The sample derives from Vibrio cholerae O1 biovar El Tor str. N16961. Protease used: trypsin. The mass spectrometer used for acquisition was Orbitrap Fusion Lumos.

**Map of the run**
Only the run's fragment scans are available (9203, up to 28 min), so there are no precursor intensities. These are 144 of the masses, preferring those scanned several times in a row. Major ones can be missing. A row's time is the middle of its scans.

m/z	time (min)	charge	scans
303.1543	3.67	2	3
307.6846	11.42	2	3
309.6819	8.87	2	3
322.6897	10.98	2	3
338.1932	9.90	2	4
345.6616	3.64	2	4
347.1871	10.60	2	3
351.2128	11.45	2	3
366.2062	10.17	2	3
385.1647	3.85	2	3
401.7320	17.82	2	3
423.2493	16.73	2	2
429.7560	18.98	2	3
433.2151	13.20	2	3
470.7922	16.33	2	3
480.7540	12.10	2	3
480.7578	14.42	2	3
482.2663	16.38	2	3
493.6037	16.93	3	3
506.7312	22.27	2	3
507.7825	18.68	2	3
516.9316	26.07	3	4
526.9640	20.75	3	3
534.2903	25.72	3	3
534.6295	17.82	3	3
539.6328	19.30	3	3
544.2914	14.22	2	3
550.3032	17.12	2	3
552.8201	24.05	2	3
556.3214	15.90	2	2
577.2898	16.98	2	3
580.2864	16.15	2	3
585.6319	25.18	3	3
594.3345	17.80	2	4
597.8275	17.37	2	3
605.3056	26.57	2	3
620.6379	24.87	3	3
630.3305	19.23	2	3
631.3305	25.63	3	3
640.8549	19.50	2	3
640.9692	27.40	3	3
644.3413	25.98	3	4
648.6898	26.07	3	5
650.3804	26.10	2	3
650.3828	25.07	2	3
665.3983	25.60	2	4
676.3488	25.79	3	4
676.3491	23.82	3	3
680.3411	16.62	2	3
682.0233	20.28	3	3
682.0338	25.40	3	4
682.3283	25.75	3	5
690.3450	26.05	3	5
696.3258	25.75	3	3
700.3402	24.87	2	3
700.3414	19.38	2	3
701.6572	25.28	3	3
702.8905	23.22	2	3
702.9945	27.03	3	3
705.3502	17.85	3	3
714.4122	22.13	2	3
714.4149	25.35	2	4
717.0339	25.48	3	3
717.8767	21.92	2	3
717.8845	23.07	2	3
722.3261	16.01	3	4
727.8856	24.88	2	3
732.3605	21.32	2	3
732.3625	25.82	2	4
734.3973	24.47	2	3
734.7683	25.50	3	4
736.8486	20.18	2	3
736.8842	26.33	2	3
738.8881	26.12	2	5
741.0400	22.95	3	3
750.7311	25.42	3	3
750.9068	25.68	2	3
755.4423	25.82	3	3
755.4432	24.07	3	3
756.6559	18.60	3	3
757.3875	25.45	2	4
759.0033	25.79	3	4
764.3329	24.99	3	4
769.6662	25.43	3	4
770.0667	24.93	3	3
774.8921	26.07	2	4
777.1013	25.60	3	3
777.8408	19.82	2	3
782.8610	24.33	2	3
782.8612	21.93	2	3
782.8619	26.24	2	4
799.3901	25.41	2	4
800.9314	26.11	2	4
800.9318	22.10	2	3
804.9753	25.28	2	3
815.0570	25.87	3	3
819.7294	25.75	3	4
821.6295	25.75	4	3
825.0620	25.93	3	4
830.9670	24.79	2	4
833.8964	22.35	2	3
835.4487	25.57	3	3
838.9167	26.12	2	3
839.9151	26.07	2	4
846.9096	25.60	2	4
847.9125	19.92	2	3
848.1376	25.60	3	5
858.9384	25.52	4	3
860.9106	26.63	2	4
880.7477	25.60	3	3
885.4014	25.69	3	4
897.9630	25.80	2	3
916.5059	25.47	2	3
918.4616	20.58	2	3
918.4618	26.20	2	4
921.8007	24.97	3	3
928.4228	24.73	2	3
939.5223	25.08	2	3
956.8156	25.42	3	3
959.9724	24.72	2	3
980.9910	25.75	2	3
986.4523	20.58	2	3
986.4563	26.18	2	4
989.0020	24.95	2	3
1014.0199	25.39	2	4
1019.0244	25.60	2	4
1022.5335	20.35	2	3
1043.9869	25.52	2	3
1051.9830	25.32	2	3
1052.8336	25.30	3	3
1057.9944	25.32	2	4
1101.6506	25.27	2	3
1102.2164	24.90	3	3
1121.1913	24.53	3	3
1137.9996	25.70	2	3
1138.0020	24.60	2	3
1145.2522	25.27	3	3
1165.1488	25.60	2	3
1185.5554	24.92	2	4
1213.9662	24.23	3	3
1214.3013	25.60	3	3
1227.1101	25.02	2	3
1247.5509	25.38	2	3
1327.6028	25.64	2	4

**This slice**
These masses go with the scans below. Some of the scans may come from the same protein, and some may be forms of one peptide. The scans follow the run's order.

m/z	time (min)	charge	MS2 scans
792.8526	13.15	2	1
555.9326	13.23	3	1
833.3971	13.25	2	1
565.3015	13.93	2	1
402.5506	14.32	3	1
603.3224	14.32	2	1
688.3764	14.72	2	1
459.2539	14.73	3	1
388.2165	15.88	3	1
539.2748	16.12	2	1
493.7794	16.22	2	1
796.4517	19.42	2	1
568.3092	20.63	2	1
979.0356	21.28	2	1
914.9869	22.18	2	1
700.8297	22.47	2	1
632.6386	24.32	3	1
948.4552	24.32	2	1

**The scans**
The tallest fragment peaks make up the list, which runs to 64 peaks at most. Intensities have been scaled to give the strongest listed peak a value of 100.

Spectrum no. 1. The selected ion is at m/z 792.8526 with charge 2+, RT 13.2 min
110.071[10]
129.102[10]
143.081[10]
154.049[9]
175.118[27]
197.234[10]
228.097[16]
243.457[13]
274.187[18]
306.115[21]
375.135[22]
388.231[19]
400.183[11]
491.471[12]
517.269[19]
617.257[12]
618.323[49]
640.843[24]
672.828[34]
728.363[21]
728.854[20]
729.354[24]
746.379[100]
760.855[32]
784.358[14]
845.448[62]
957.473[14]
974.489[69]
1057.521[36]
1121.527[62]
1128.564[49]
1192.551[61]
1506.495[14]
Matched peaks: 175.118 = y1; 228.097 = b3-H2O; 274.187 = y2; 375.135 = b4-H2O; 388.231 = y3; 400.183 = b5-CH4SO; 517.269 = y4; 618.323 = y5; 728.363 = y6-H2O; 729.354 = y6-NH3; 746.379 = y6; 760.855 = precursor-CH4SO++; 845.448 = y7; 957.473 = y8-NH3; 974.489 = y8; 1057.521 = y9-CH4SO; 1121.527 = y9; 1128.564 = y10-CH4SO; 1192.551 = y10
Possible identities:
1) SASM(ox)AM(ox)EVQTENVR (prob. 99%)
From: Methyl-accepting chemotaxis protein (VC_2161, Q9KQ43)

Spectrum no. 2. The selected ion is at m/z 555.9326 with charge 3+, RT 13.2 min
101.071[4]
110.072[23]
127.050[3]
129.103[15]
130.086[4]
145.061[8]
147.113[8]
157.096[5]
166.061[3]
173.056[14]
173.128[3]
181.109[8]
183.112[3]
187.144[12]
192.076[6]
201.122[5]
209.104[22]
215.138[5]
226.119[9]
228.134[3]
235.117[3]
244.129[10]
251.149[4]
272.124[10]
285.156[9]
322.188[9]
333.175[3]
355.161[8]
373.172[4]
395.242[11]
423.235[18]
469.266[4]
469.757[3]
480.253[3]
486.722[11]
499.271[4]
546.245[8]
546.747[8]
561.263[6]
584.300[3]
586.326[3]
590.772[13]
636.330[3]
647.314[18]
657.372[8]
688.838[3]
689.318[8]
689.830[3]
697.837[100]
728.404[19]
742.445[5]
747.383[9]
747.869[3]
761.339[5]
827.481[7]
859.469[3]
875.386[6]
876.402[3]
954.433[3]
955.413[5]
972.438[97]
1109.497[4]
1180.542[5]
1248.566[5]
Matched peaks: 110.072 = imm. H; 129.103 = y1-H2O; 130.086 = y1-NH3; 145.061 = a2; 147.113 = y1; 157.096 = int. GV; 173.056 = b2; 173.128 = int. VT-CO; 181.109 = int. AH-CO; 183.112 = int. VT-H2O; 187.144 = int. TI-CO; 201.122 = int. VT; 209.104 = int. AH; 215.138 = int. TI; 235.117 = int. HP; 244.129 = a3; 272.124 = b3; 322.188 = int. IAH; 333.175 = y3; 355.161 = b4-H2O; 373.172 = b4; 423.235 = int. TIAH; 486.722 = y9++; 546.245 = y10-H2O++; 546.747 = y10-H2O++ isotope; 561.263 = y5; 590.772 = y11++; 647.314 = y12++; 688.838 = y13-H2O++; 689.318 = y13-NH3++; 697.837 = y13++; 761.339 = y7; 875.386 = y8; 954.433 = y9-H2O; 955.413 = y9-NH3; 972.438 = y9; 1109.497 = y10; 1180.542 = y11
Possible identities:
1) DGVTIAHPNAENNGEK (prob. 99%)
From: Methyl-accepting chemotaxis protein (VC_2161, Q9KQ43)

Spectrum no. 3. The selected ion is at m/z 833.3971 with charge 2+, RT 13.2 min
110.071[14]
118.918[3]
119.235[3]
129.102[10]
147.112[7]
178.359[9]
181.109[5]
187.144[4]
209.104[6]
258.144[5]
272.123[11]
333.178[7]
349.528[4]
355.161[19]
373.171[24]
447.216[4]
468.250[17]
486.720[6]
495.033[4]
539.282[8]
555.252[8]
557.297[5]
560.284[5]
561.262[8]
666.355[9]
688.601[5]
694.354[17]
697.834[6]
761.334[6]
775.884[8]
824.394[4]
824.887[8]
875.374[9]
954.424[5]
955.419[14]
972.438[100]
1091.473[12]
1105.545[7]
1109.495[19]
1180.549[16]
The same neutral mass as scan 2, at another charge and at about the same time. Recurring here: scan 2's y5, y7, y8, y9, y9++, y10, y11 and y13++.
Matched peaks: 110.071 = imm. H; 129.102 = y1-H2O; 147.112 = y1; 181.109 = int. AH-CO; 209.104 = int. AH; 258.144 = y2-H2O; 272.123 = b3; 333.178 = y3; 355.161 = b4-H2O; 373.171 = b4; 447.216 = y4; 468.250 = b5-H2O; 486.720 = y9++; 539.282 = b6-H2O; 555.252 = y10++; 557.297 = b6; 561.262 = y5; 666.355 = a7; 694.354 = b7; 697.834 = y13++; 761.334 = y7; 775.884 = y15++; 824.394 = precursor-H2O++; 824.887 = precursor-NH3++; 875.374 = y8; 954.424 = y9-H2O; 955.419 = y9-NH3; 972.438 = y9; 1091.473 = y10-H2O; 1105.545 = b11; 1109.495 = y10; 1180.549 = y11
Possible identities:
1) DGVTIAHPNAENNGEK (prob. 99%)
From: Methyl-accepting chemotaxis protein (VC_2161, Q9KQ43)

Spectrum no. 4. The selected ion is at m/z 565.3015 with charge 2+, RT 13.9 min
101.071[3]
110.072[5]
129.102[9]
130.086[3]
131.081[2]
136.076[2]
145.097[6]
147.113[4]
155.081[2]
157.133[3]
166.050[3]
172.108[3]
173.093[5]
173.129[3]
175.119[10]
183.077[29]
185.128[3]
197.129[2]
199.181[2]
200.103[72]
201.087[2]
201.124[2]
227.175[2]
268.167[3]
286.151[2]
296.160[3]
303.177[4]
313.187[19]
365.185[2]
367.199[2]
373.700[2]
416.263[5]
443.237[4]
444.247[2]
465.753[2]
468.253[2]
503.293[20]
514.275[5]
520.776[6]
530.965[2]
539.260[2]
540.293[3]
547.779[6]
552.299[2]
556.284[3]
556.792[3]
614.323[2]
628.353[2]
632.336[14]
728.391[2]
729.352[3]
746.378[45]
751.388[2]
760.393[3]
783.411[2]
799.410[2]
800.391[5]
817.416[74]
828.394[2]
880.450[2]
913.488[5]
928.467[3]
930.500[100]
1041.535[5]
Matched peaks: 101.071 = imm. Q; 157.133 = int. LA-CO; 172.108 = a2; 173.129 = int. SL-CO; 175.119 = y1; 183.077 = b2-NH3; 185.128 = int. LA; 200.103 = b2; 201.124 = int. SL; 286.151 = y2-NH3; 296.160 = b3-NH3; 303.177 = y2; 313.187 = b3; 367.199 = b4-NH3; 416.263 = y3; 465.753 = y8++; 503.293 = y4; 520.776 = y9-H2O++; 556.792 = precursor-NH3++; 614.323 = y5-H2O; 632.336 = y5; 729.352 = y6-NH3; 746.378 = y6; 799.410 = y7-H2O; 800.391 = y7-NH3; 817.416 = y7; 930.500 = y8; 1041.535 = y9-NH3
Possible identities:
1) AQLANESLQR (prob. 99%)
From: Methyl-accepting chemotaxis protein (VC_2161, Q9KQ43)

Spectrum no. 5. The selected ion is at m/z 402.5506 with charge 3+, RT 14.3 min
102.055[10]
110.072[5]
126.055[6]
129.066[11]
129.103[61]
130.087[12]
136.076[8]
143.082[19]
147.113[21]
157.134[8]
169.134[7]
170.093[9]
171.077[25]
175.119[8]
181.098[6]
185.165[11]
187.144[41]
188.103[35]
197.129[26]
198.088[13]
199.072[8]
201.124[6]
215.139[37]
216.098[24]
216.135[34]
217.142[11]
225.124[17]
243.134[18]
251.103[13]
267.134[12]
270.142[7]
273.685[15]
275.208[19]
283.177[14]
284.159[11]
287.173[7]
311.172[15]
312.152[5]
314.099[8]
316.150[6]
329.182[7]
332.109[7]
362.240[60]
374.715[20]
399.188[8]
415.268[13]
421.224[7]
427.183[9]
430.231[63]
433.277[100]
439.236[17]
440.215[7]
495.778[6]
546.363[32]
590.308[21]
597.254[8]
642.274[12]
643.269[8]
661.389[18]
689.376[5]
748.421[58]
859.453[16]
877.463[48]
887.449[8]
Matched peaks: 102.055 = imm. E; 129.103 = y1-H2O; 130.087 = y1-NH3; 147.113 = y1; 187.144 = int. TI-CO; 188.103 = a2; 197.129 = int. TI-H2O; 198.088 = b2-H2O; 199.072 = b2-NH3; 215.139 = int. TI; 216.098 = b2; 216.135 = int. SK; 217.142 = y4++; 225.124 = int. IE-H2O; 243.134 = int. IE; 273.685 = y5++; 275.208 = y2; 287.173 = int. ASK; 311.172 = b3-H2O; 314.099 = int. ESD-H2O; 316.150 = int. SDL; 329.182 = b3; 332.109 = int. ESD; 362.240 = y3; 374.715 = y7++; 415.268 = y4-H2O; 430.231 = y8-H2O++; 433.277 = y4; 439.236 = y8++; 440.215 = b4-H2O; 495.778 = y9++; 546.363 = y5; 642.274 = b6-H2O; 661.389 = y6; 748.421 = y7; 859.453 = y8-H2O; 877.463 = y8
Possible identities:
1) NTIESDLASKK (prob. 99%)
From: Methyl-accepting chemotaxis protein (VC_2161, Q9KQ43)

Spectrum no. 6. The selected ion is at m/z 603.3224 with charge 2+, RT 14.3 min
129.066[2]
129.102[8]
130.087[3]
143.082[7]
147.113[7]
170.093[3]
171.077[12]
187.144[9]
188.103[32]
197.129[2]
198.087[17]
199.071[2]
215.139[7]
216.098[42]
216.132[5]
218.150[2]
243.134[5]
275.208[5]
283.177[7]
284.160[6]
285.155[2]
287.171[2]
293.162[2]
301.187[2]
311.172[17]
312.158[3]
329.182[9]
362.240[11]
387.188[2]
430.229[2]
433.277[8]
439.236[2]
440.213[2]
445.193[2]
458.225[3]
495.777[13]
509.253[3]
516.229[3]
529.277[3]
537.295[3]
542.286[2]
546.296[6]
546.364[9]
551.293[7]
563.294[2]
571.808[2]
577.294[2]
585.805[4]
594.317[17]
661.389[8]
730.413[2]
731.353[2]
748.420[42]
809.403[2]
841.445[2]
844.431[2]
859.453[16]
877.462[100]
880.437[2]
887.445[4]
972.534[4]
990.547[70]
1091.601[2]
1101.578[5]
The same neutral mass as scan 5, at another charge and at about the same time. Recurring here: scan 5's y3, y4, y5, y6, y7, y8, y8++ and y9++.
Matched peaks: 129.102 = y1-H2O; 130.087 = y1-NH3; 147.113 = y1; 187.144 = int. TI-CO; 188.103 = a2; 197.129 = int. TI-H2O; 198.087 = b2-H2O; 199.071 = b2-NH3; 215.139 = int. TI; 216.098 = b2; 216.132 = int. SK; 243.134 = int. IE; 275.208 = y2; 287.171 = int. ASK; 301.187 = a3; 311.172 = b3-H2O; 312.158 = b3-NH3; 329.182 = b3; 362.240 = y3; 387.188 = int. SDLA; 430.229 = y8-H2O++; 433.277 = y4; 439.236 = y8++; 440.213 = b4-H2O; 445.193 = int. IESD; 458.225 = b4; 495.777 = y9++; 537.295 = y10-H2O++; 546.296 = y10++; 546.364 = y5; 594.317 = precursor-H2O++; 661.389 = y6; 730.413 = y7-H2O; 748.420 = y7; 859.453 = y8-H2O; 877.462 = y8; 972.534 = y9-H2O; 990.547 = y9; 1091.601 = y10
Possible identities:
1) NTIESDLASKK (prob. 99%)
From: Methyl-accepting chemotaxis protein (VC_2161, Q9KQ43)

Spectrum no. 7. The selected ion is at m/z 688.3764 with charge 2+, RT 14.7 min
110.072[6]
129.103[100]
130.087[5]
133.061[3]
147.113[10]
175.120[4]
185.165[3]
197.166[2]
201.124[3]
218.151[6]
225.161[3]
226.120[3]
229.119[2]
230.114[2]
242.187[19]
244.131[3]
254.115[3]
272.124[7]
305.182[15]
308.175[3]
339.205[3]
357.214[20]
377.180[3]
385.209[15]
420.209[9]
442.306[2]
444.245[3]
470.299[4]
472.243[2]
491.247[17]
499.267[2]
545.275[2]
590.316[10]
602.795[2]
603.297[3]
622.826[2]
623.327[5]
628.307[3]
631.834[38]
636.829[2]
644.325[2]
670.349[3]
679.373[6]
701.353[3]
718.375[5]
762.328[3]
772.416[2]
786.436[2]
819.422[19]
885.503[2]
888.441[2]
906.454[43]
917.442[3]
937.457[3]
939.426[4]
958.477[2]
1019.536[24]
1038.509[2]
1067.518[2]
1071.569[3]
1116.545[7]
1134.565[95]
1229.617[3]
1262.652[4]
Matched peaks: 129.103 = y1-H2O; 130.087 = y1-NH3; 147.113 = y1; 201.124 = y2-NH3; 218.151 = y2; 225.161 = b2-NH3; 229.119 = int. DL; 230.114 = int. TQ; 242.187 = b2; 244.131 = int. KD; 305.182 = y3; 339.205 = b3-H2O; 357.214 = b3; 385.209 = b7-NH3++; 420.209 = y4; 442.306 = a4; 444.245 = int. KDLS; 470.299 = b4; 491.247 = y5; 590.316 = y6; 622.826 = y12-H2O++; 631.834 = y12++; 679.373 = precursor-H2O++; 701.353 = y7-NH3; 718.375 = y7; 786.436 = b7; 819.422 = y8; 885.503 = b8; 888.441 = y9-H2O; 906.454 = y9; 1019.536 = y10; 1071.569 = b10; 1116.545 = y11-H2O; 1134.565 = y11; 1262.652 = y12
Possible identities:
1) IKDLSTQVADSAK (prob. 99%)
From: Methyl-accepting chemotaxis protein (VC_2161, Q9KQ43)

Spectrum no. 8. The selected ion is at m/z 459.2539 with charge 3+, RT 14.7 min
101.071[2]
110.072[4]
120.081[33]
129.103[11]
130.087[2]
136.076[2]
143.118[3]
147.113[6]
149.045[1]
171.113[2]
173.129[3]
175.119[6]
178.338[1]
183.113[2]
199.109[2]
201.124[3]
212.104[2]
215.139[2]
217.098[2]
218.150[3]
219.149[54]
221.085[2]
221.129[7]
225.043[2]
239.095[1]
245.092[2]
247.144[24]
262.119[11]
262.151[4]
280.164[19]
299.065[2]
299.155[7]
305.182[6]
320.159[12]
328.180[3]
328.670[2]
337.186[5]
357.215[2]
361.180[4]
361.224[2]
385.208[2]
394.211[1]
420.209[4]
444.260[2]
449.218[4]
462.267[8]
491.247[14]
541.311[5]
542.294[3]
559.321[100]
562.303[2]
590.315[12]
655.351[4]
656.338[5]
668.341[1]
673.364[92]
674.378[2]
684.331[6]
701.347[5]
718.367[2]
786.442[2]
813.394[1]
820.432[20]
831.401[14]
The same neutral mass as scan 7, at another charge and at about the same time. Shared peaks include scan 7's b7, y1, y2, y3, y4, y5, y6 and y7.
Matched peaks: 101.071 = imm. Q; 129.103 = y1-H2O; 130.087 = y1-NH3; 147.113 = y1; 201.124 = y2-NH3; 218.150 = y2; 305.182 = y3; 357.215 = b3; 385.208 = b7-NH3++; 420.209 = y4; 491.247 = y5; 590.315 = y6; 701.347 = y7-NH3; 718.367 = y7; 786.442 = b7
Possible identities:
1) IKDLSTQVADSAK (prob. 90%)
From: Methyl-accepting chemotaxis protein (VC_2161, Q9KQ43)
Likely also present: VFNPTVSR/2 at m/z 460.25, with 175.119 = y1; 247.144 = b2; 262.151 = y2; 462.267 = y4; 559.321 = y5; 673.364 = y6; 820.432 = y7

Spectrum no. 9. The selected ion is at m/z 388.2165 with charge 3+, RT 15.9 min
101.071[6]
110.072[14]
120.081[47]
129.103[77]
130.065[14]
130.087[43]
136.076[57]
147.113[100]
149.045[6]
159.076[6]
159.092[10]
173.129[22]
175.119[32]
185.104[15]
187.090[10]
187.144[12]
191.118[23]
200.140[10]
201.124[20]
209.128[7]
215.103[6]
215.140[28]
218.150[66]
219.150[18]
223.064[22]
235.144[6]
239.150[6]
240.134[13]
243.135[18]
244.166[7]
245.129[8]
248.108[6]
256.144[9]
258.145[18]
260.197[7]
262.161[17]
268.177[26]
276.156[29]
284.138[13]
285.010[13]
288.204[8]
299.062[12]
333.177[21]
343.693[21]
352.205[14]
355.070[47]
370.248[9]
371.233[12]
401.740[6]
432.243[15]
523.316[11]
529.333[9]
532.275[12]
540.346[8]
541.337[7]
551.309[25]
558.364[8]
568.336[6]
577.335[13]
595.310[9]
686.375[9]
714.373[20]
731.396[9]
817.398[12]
Matched peaks: 129.103 = y1-H2O; 130.087 = y1-NH3; 136.076 = imm. Y; 147.113 = y1; 159.092 = imm. W; 200.140 = y2-H2O; 201.124 = y2-NH3; 218.150 = y2; 268.177 = b2-NH3; 276.156 = b4-NH3++; 333.177 = y3; 432.243 = y4; 551.309 = b4-NH3; 568.336 = b4; 595.310 = y5; 714.373 = b5-NH3; 731.396 = b5
Possible identities:
1) KRPWYVDAK (prob. 99%)
From: Methyl-accepting chemotaxis protein (VC_2161, Q9KQ43)

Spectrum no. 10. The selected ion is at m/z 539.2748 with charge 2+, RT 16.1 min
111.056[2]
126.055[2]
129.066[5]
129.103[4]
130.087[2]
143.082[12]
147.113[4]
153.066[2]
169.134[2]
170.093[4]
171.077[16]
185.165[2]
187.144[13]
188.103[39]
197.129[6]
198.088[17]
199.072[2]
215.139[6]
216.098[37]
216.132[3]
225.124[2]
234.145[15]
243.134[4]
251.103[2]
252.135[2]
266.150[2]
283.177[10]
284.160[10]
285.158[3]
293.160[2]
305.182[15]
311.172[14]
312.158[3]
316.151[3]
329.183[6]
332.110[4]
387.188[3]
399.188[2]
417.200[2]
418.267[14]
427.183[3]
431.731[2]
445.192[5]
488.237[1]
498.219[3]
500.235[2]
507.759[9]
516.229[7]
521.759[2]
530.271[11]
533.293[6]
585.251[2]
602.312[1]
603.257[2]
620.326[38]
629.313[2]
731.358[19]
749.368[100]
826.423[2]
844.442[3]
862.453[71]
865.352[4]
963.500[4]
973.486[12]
Compared with scan 5, the neutral mass is about 128.09 Da lighter. Recurring here: that scan's b2, b3 and y1. Moved by the same mass: that scan's y3 to 234.145 (y2 here), y4 to 305.182 (y3 here), y5 to 418.267 (y4 here), y6 to 533.293 (y5 here), y7 to 620.326 (y6 here).
Matched peaks: 129.103 = y1-H2O; 130.087 = y1-NH3; 147.113 = y1; 187.144 = int. TI-CO; 188.103 = a2; 197.129 = int. TI-H2O; 198.088 = b2-H2O; 199.072 = b2-NH3; 215.139 = int. TI; 216.098 = b2; 216.132 = y2-H2O; 225.124 = int. IE-H2O; 234.145 = y2; 243.134 = int. IE; 305.182 = y3; 311.172 = b3-H2O; 312.158 = b3-NH3; 316.151 = int. SDL; 329.183 = b3; 332.110 = int. ESD; 387.188 = int. SDLA; 418.267 = y4; 431.731 = y8++; 445.192 = int. IESD; 530.271 = precursor-H2O++; 533.293 = y5; 602.312 = y6-H2O; 620.326 = y6; 731.358 = y7-H2O; 749.368 = y7; 844.442 = y8-H2O; 862.453 = y8; 963.500 = y9
Possible identities:
1) NTIESDLASK (prob. 99%)
From: Methyl-accepting chemotaxis protein (VC_2161, Q9KQ43)

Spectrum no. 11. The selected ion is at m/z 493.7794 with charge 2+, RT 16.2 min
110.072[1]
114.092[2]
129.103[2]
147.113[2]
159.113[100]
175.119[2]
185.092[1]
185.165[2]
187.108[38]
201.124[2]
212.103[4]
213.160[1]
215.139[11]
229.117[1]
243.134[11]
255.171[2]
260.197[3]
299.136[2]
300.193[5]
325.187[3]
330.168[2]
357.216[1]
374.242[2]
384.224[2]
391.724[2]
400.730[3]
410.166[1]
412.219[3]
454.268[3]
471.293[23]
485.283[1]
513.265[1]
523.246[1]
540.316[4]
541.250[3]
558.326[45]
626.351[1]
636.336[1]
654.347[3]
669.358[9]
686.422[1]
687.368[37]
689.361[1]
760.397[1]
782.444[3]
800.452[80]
Matched peaks: 129.103 = y1-H2O; 147.113 = y1; 159.113 = a2; 185.092 = int. SP; 185.165 = int. VL-CO; 187.108 = b2; 212.103 = int. PN; 213.160 = int. VL; 215.139 = int. LE-CO; 243.134 = int. LE; 260.197 = y2; 299.136 = int. SPN; 300.193 = b3; 325.187 = int. PNL; 330.168 = int. LES; 357.216 = y3-NH3; 374.242 = y3; 391.724 = y7-H2O++; 400.730 = y7++; 412.219 = int. SPNL; 454.268 = y4-NH3; 471.293 = y4; 540.316 = y5-H2O; 558.326 = y5; 669.358 = y6-H2O; 687.368 = y6; 782.444 = y7-H2O; 800.452 = y7
Possible identities:
1) SVLESPNLK (prob. 99%)
From: Methyl-accepting chemotaxis protein (VC_2161, Q9KQ43)

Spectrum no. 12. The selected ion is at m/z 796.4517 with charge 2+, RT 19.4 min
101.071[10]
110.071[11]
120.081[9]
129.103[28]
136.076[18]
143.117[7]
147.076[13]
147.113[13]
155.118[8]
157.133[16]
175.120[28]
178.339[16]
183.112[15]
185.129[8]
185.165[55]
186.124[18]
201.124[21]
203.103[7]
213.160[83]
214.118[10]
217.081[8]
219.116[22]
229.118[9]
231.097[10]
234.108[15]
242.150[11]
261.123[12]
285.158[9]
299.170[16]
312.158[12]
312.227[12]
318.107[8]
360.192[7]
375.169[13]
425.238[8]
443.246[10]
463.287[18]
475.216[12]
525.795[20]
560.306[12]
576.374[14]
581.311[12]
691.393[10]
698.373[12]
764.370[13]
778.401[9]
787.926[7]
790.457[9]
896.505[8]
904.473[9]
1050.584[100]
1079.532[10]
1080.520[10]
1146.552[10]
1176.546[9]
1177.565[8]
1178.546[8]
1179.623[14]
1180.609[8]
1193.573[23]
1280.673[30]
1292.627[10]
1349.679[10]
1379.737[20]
Matched peaks: 129.103 = y1-H2O; 136.076 = imm. Y; 147.113 = y1; 183.112 = int. VT-H2O; 185.165 = a2; 201.124 = int. VT; 203.103 = int. TE-CO; 213.160 = b2; 229.118 = int. DI; 231.097 = int. TE; 261.123 = int. PY; 312.227 = b3; 360.192 = int. PYV; 463.287 = y4; 475.216 = int. PYVD; 525.795 = y9++; 576.374 = y5; 581.311 = y10-H2O++; 691.393 = y6; 787.926 = precursor-NH3++; 790.457 = y7; 1050.584 = y9; 1179.623 = y10; 1280.673 = y11; 1379.737 = y12
Possible identities:
1) LVVTEPYVDISTKK (prob. 99%)
From: Methyl-accepting chemotaxis protein (VC_2161, Q9KQ43)

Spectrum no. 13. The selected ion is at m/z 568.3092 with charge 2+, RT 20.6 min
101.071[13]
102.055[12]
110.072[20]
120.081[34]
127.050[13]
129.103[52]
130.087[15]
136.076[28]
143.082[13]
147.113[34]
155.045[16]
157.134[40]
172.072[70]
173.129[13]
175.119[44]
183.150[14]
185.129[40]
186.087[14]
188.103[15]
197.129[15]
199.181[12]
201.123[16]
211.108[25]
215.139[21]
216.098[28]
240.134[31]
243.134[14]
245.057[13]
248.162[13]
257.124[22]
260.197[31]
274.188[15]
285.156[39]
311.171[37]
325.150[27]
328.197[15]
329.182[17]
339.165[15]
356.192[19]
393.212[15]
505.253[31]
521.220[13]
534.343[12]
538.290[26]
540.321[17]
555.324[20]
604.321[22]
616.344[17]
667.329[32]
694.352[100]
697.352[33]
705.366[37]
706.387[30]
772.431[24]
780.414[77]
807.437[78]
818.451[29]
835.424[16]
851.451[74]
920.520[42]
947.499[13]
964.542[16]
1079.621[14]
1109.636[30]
Matched peaks: 102.055 = imm. E; 136.076 = imm. Y; 175.119 = y1; 188.103 = a2; 216.098 = b2; 274.188 = y2; 311.171 = b3-H2O; 328.197 = y3-NH3; 329.182 = b3; 339.165 = y6-NH3++; 694.352 = y6; 807.437 = y7; 920.520 = y8
Possible identities:
1) NTLLGEYAVR (prob. 99%)
From: UPF0231 protein VC_0605 (VC_0605, Q9KUB7)

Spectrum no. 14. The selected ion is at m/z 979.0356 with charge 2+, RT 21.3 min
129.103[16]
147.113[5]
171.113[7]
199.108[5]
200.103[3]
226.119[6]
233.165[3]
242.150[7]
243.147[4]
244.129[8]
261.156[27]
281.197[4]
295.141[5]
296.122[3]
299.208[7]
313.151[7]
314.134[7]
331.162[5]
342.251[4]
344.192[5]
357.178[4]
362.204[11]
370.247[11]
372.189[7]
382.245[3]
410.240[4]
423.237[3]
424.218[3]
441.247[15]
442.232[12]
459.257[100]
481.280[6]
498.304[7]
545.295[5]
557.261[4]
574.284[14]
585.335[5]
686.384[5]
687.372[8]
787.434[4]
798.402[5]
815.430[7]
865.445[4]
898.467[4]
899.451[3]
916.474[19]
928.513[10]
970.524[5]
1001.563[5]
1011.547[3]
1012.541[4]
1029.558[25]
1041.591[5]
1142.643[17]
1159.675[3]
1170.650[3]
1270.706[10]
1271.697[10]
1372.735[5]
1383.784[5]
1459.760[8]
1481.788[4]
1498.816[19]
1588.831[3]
Matched peaks: 129.103 = y1-H2O; 147.113 = y1; 171.113 = int. GL; 199.108 = int. PT; 200.103 = int. AQ; 242.150 = int. LQ; 243.147 = y2-H2O; 244.129 = y2-NH3; 261.156 = y2; 281.197 = b3-H2O; 295.141 = int. PTN-H2O; 296.122 = int. DPT-H2O; 299.208 = b3; 313.151 = int. PTN; 314.134 = int. DPT; 342.251 = a4; 344.192 = y3-H2O; 357.178 = int. QLD; 362.204 = y3; 370.247 = b4; 441.247 = y4-H2O; 442.232 = y4-NH3; 459.257 = y4; 481.280 = b5-NH3; 498.304 = b5; 557.261 = y5-NH3; 574.284 = y5; 585.335 = b6; 686.384 = b7; 687.372 = y6; 787.434 = b8; 798.402 = y7-NH3; 815.430 = y7; 898.467 = b9-H2O; 899.451 = b9-NH3; 916.474 = b9; 928.513 = y8; 970.524 = precursor-NH3++; 1001.563 = a10; 1011.547 = b10-H2O; 1012.541 = b10-NH3; 1029.558 = b10; 1041.591 = y9; 1142.643 = b11; 1170.650 = y10; 1270.706 = b12; 1271.697 = y11; 1372.735 = y12; 1383.784 = b13; 1459.760 = y13; 1481.788 = b14-NH3; 1498.816 = b14
Possible identities:
1) KGLAQSTTEILQLDPTNK (prob. 99%)
From: Methyl-accepting chemotaxis protein (VC_2161, Q9KQ43)

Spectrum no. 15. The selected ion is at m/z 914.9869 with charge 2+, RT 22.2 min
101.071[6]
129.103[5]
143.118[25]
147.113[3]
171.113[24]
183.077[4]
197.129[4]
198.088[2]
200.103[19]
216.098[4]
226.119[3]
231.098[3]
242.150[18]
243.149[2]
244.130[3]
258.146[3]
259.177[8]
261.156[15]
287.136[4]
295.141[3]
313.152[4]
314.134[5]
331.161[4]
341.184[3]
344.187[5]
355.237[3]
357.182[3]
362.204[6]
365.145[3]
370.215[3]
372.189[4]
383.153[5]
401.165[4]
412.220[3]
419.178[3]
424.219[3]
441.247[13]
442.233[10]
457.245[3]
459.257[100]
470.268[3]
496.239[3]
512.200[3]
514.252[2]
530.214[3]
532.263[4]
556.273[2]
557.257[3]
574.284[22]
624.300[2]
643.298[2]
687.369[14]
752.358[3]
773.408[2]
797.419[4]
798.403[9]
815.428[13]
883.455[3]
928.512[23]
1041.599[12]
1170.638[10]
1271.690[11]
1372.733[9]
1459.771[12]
Relative to scan 14, this peptide measures about 128.10 Da lighter. Shared peaks include that scan's y6, y7, y8, y9, y10, y11, y12 and y13. Shifted by that mass: that scan's b3 to 171.113 (b2 here), b4 to 242.150 (b3 here), b6 to 457.245 (b5 here).
Matched peaks: 101.071 = imm. Q; 129.103 = y1-H2O; 143.118 = a2; 147.113 = y1; 171.113 = b2; 198.088 = int. QS-H2O; 200.103 = int. AQ; 216.098 = int. QS; 231.098 = int. TE; 242.150 = b3; 244.130 = y2-NH3; 261.156 = y2; 287.136 = int. AQS; 295.141 = int. PTN-H2O; 313.152 = int. PTN; 314.134 = int. DPT; 355.237 = int. ILQ; 362.204 = y3; 419.178 = int. STTE; 441.247 = y4-H2O; 442.233 = y4-NH3; 457.245 = b5; 459.257 = y4; 556.273 = y5-H2O; 557.257 = y5-NH3; 574.284 = y5; 687.369 = y6; 797.419 = y7-H2O; 798.403 = y7-NH3; 815.428 = y7; 883.455 = b9-H2O; 928.512 = y8; 1041.599 = y9; 1170.638 = y10; 1271.690 = y11; 1372.733 = y12; 1459.771 = y13
Possible identities:
1) GLAQSTTEILQLDPTNK (prob. 99%)
From: Methyl-accepting chemotaxis protein (VC_2161, Q9KQ43)

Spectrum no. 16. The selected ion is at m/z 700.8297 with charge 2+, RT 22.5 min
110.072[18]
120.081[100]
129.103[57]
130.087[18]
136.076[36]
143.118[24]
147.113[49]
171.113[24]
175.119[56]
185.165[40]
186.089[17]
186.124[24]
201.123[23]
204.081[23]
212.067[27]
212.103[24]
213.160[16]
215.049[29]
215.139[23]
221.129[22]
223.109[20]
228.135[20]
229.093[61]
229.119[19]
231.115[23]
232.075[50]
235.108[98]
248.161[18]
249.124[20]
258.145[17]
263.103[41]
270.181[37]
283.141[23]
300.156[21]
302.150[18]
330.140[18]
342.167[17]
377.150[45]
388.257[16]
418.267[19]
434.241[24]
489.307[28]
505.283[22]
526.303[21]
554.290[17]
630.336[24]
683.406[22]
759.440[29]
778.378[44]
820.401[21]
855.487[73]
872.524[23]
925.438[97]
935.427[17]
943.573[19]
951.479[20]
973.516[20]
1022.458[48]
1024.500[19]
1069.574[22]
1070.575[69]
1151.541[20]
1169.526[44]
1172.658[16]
Matched peaks: 120.081 = imm. F; 129.103 = y1-H2O; 130.087 = y1-NH3; 147.113 = y1; 235.108 = a2; 258.145 = y2-NH3; 263.103 = b2; 377.150 = b3; 388.257 = y3; 489.307 = y4; 778.378 = y6; 925.438 = y7; 1024.500 = y8
Possible identities:
1) DFNVFC(cam)ETLQK (prob. 99%)
From: Methyl-accepting chemotaxis protein (VC_2161, Q9KQ43)

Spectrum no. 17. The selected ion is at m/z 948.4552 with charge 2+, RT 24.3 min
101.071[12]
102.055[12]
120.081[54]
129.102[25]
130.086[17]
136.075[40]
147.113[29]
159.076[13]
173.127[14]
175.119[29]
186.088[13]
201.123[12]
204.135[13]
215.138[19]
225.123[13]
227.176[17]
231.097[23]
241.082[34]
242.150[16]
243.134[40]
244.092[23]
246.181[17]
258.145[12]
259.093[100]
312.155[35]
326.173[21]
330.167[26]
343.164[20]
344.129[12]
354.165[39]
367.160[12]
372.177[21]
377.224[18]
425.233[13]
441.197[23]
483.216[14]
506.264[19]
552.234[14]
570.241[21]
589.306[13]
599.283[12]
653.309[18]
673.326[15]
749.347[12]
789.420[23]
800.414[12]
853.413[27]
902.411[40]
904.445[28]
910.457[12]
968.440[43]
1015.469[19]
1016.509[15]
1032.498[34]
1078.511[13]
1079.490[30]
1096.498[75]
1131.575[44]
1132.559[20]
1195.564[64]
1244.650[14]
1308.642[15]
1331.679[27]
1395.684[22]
Matched peaks: 101.071 = imm. Q; 102.055 = a1; 129.102 = y1-H2O; 130.086 = y1-NH3; 147.113 = y1; 173.127 = int. SL-CO; 201.123 = int. SL; 215.138 = int. EI-CO; 225.123 = int. EI-H2O; 231.097 = a2; 241.082 = b2-H2O; 243.134 = int. EI; 244.092 = int. QD; 246.181 = y2; 259.093 = b2; 312.155 = int. IES-H2O; 330.167 = int. IES; 354.165 = b3-H2O; 372.177 = b3; 377.224 = y3; 483.216 = b4-H2O; 506.264 = y4; 570.241 = b5-H2O; 653.309 = y5; 749.347 = y6-NH3; 789.420 = y7-CH4SO; 800.414 = b7; 853.413 = y7; 904.445 = y8-CH4SO; 910.457 = b8-H2O; 968.440 = y8; 1032.498 = y9-CH4SO; 1096.498 = y9; 1131.575 = y10-CH4SO; 1195.564 = y10; 1244.650 = y11-CH4SO; 1308.642 = y11; 1331.679 = y12-CH4SO; 1395.684 = y12
Possible identities:
1) EEIESLVQDSLM(ox)EMVK (prob. 99%)
From: Methyl-accepting chemotaxis protein (VC_2161, Q9KQ43)

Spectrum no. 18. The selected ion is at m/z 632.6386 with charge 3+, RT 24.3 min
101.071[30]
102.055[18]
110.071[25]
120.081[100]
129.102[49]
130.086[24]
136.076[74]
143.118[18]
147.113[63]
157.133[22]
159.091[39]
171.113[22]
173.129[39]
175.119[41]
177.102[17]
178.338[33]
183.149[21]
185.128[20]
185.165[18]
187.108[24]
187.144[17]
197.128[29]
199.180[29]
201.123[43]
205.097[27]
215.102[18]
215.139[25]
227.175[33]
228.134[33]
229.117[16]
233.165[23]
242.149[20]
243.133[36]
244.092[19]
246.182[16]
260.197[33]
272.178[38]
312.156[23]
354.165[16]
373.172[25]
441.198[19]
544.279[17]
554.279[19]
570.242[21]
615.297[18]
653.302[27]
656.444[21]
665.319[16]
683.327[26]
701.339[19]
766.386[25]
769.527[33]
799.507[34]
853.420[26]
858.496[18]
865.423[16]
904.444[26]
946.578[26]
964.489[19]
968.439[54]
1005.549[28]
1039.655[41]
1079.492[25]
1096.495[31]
The same neutral mass as scan 17, at another charge and at about the same time. Recurring here: that scan's y1, y2, y5, y7, y8 and y9.
Matched peaks: 101.071 = imm. Q; 102.055 = a1; 129.102 = y1-H2O; 130.086 = y1-NH3; 147.113 = y1; 246.182 = y2; 354.165 = b3-H2O; 570.242 = b5-H2O; 653.302 = y5; 683.327 = b6-H2O; 701.339 = b6; 766.386 = y6; 853.420 = y7; 904.444 = y8-CH4SO; 968.439 = y8; 1096.495 = y9
Possible identities:
1) EEIESLVQDSLM(ox)EMVK (prob. 65%)
2) EEIESLVQDSLMEM(ox)VK (prob. 35%)
The fragments leave the site open.
From: Methyl-accepting chemotaxis protein (VC_2161, Q9KQ43)

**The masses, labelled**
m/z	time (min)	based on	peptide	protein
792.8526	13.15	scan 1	SASM(ox)AM(ox)EVQTENVR	Methyl-accepting chemotaxis protein (Q9KQ43)
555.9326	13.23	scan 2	DGVTIAHPNAENNGEK	Methyl-accepting chemotaxis protein (Q9KQ43)
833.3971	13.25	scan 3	DGVTIAHPNAENNGEK	Methyl-accepting chemotaxis protein (Q9KQ43)
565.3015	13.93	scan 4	AQLANESLQR	Methyl-accepting chemotaxis protein (Q9KQ43)
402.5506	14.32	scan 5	NTIESDLASKK	Methyl-accepting chemotaxis protein (Q9KQ43)
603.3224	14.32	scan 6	NTIESDLASKK	Methyl-accepting chemotaxis protein (Q9KQ43)
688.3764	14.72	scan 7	IKDLSTQVADSAK	Methyl-accepting chemotaxis protein (Q9KQ43)
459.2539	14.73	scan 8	IKDLSTQVADSAK	Methyl-accepting chemotaxis protein (Q9KQ43)
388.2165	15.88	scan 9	KRPWYVDAK	Methyl-accepting chemotaxis protein (Q9KQ43)
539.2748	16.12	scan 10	NTIESDLASK	Methyl-accepting chemotaxis protein (Q9KQ43)
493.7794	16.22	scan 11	SVLESPNLK	Methyl-accepting chemotaxis protein (Q9KQ43)
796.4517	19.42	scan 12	LVVTEPYVDISTKK	Methyl-accepting chemotaxis protein (Q9KQ43)
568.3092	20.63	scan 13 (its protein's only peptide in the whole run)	NTLLGEYAVR	VC_0605 (rests on one peptide)
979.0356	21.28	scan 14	KGLAQSTTEILQLDPTNK	Methyl-accepting chemotaxis protein (Q9KQ43)
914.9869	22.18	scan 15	GLAQSTTEILQLDPTNK	Methyl-accepting chemotaxis protein (Q9KQ43)
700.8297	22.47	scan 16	DFNVFC(cam)ETLQK	Methyl-accepting chemotaxis protein (Q9KQ43)
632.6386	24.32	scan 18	EEIESLVQDSLM(ox)EMVK (site uncertain)	Methyl-accepting chemotaxis protein (Q9KQ43)
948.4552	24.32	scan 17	EEIESLVQDSLM(ox)EMVK	Methyl-accepting chemotaxis protein (Q9KQ43)

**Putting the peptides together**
- Scans 1, 2, 3, 4, 5, 6, 7, 8, 9, 10, 11, 12, 14, 15, 16, 17 and 18: 13 peptides of Methyl-accepting chemotaxis protein (VC_2161, Q9KQ43). These scans cover residues 32-47, 51-78, 83-91, 124-132, 137-150, 199-214, 333-343, 541-550 and 586-612 of its 623 residues.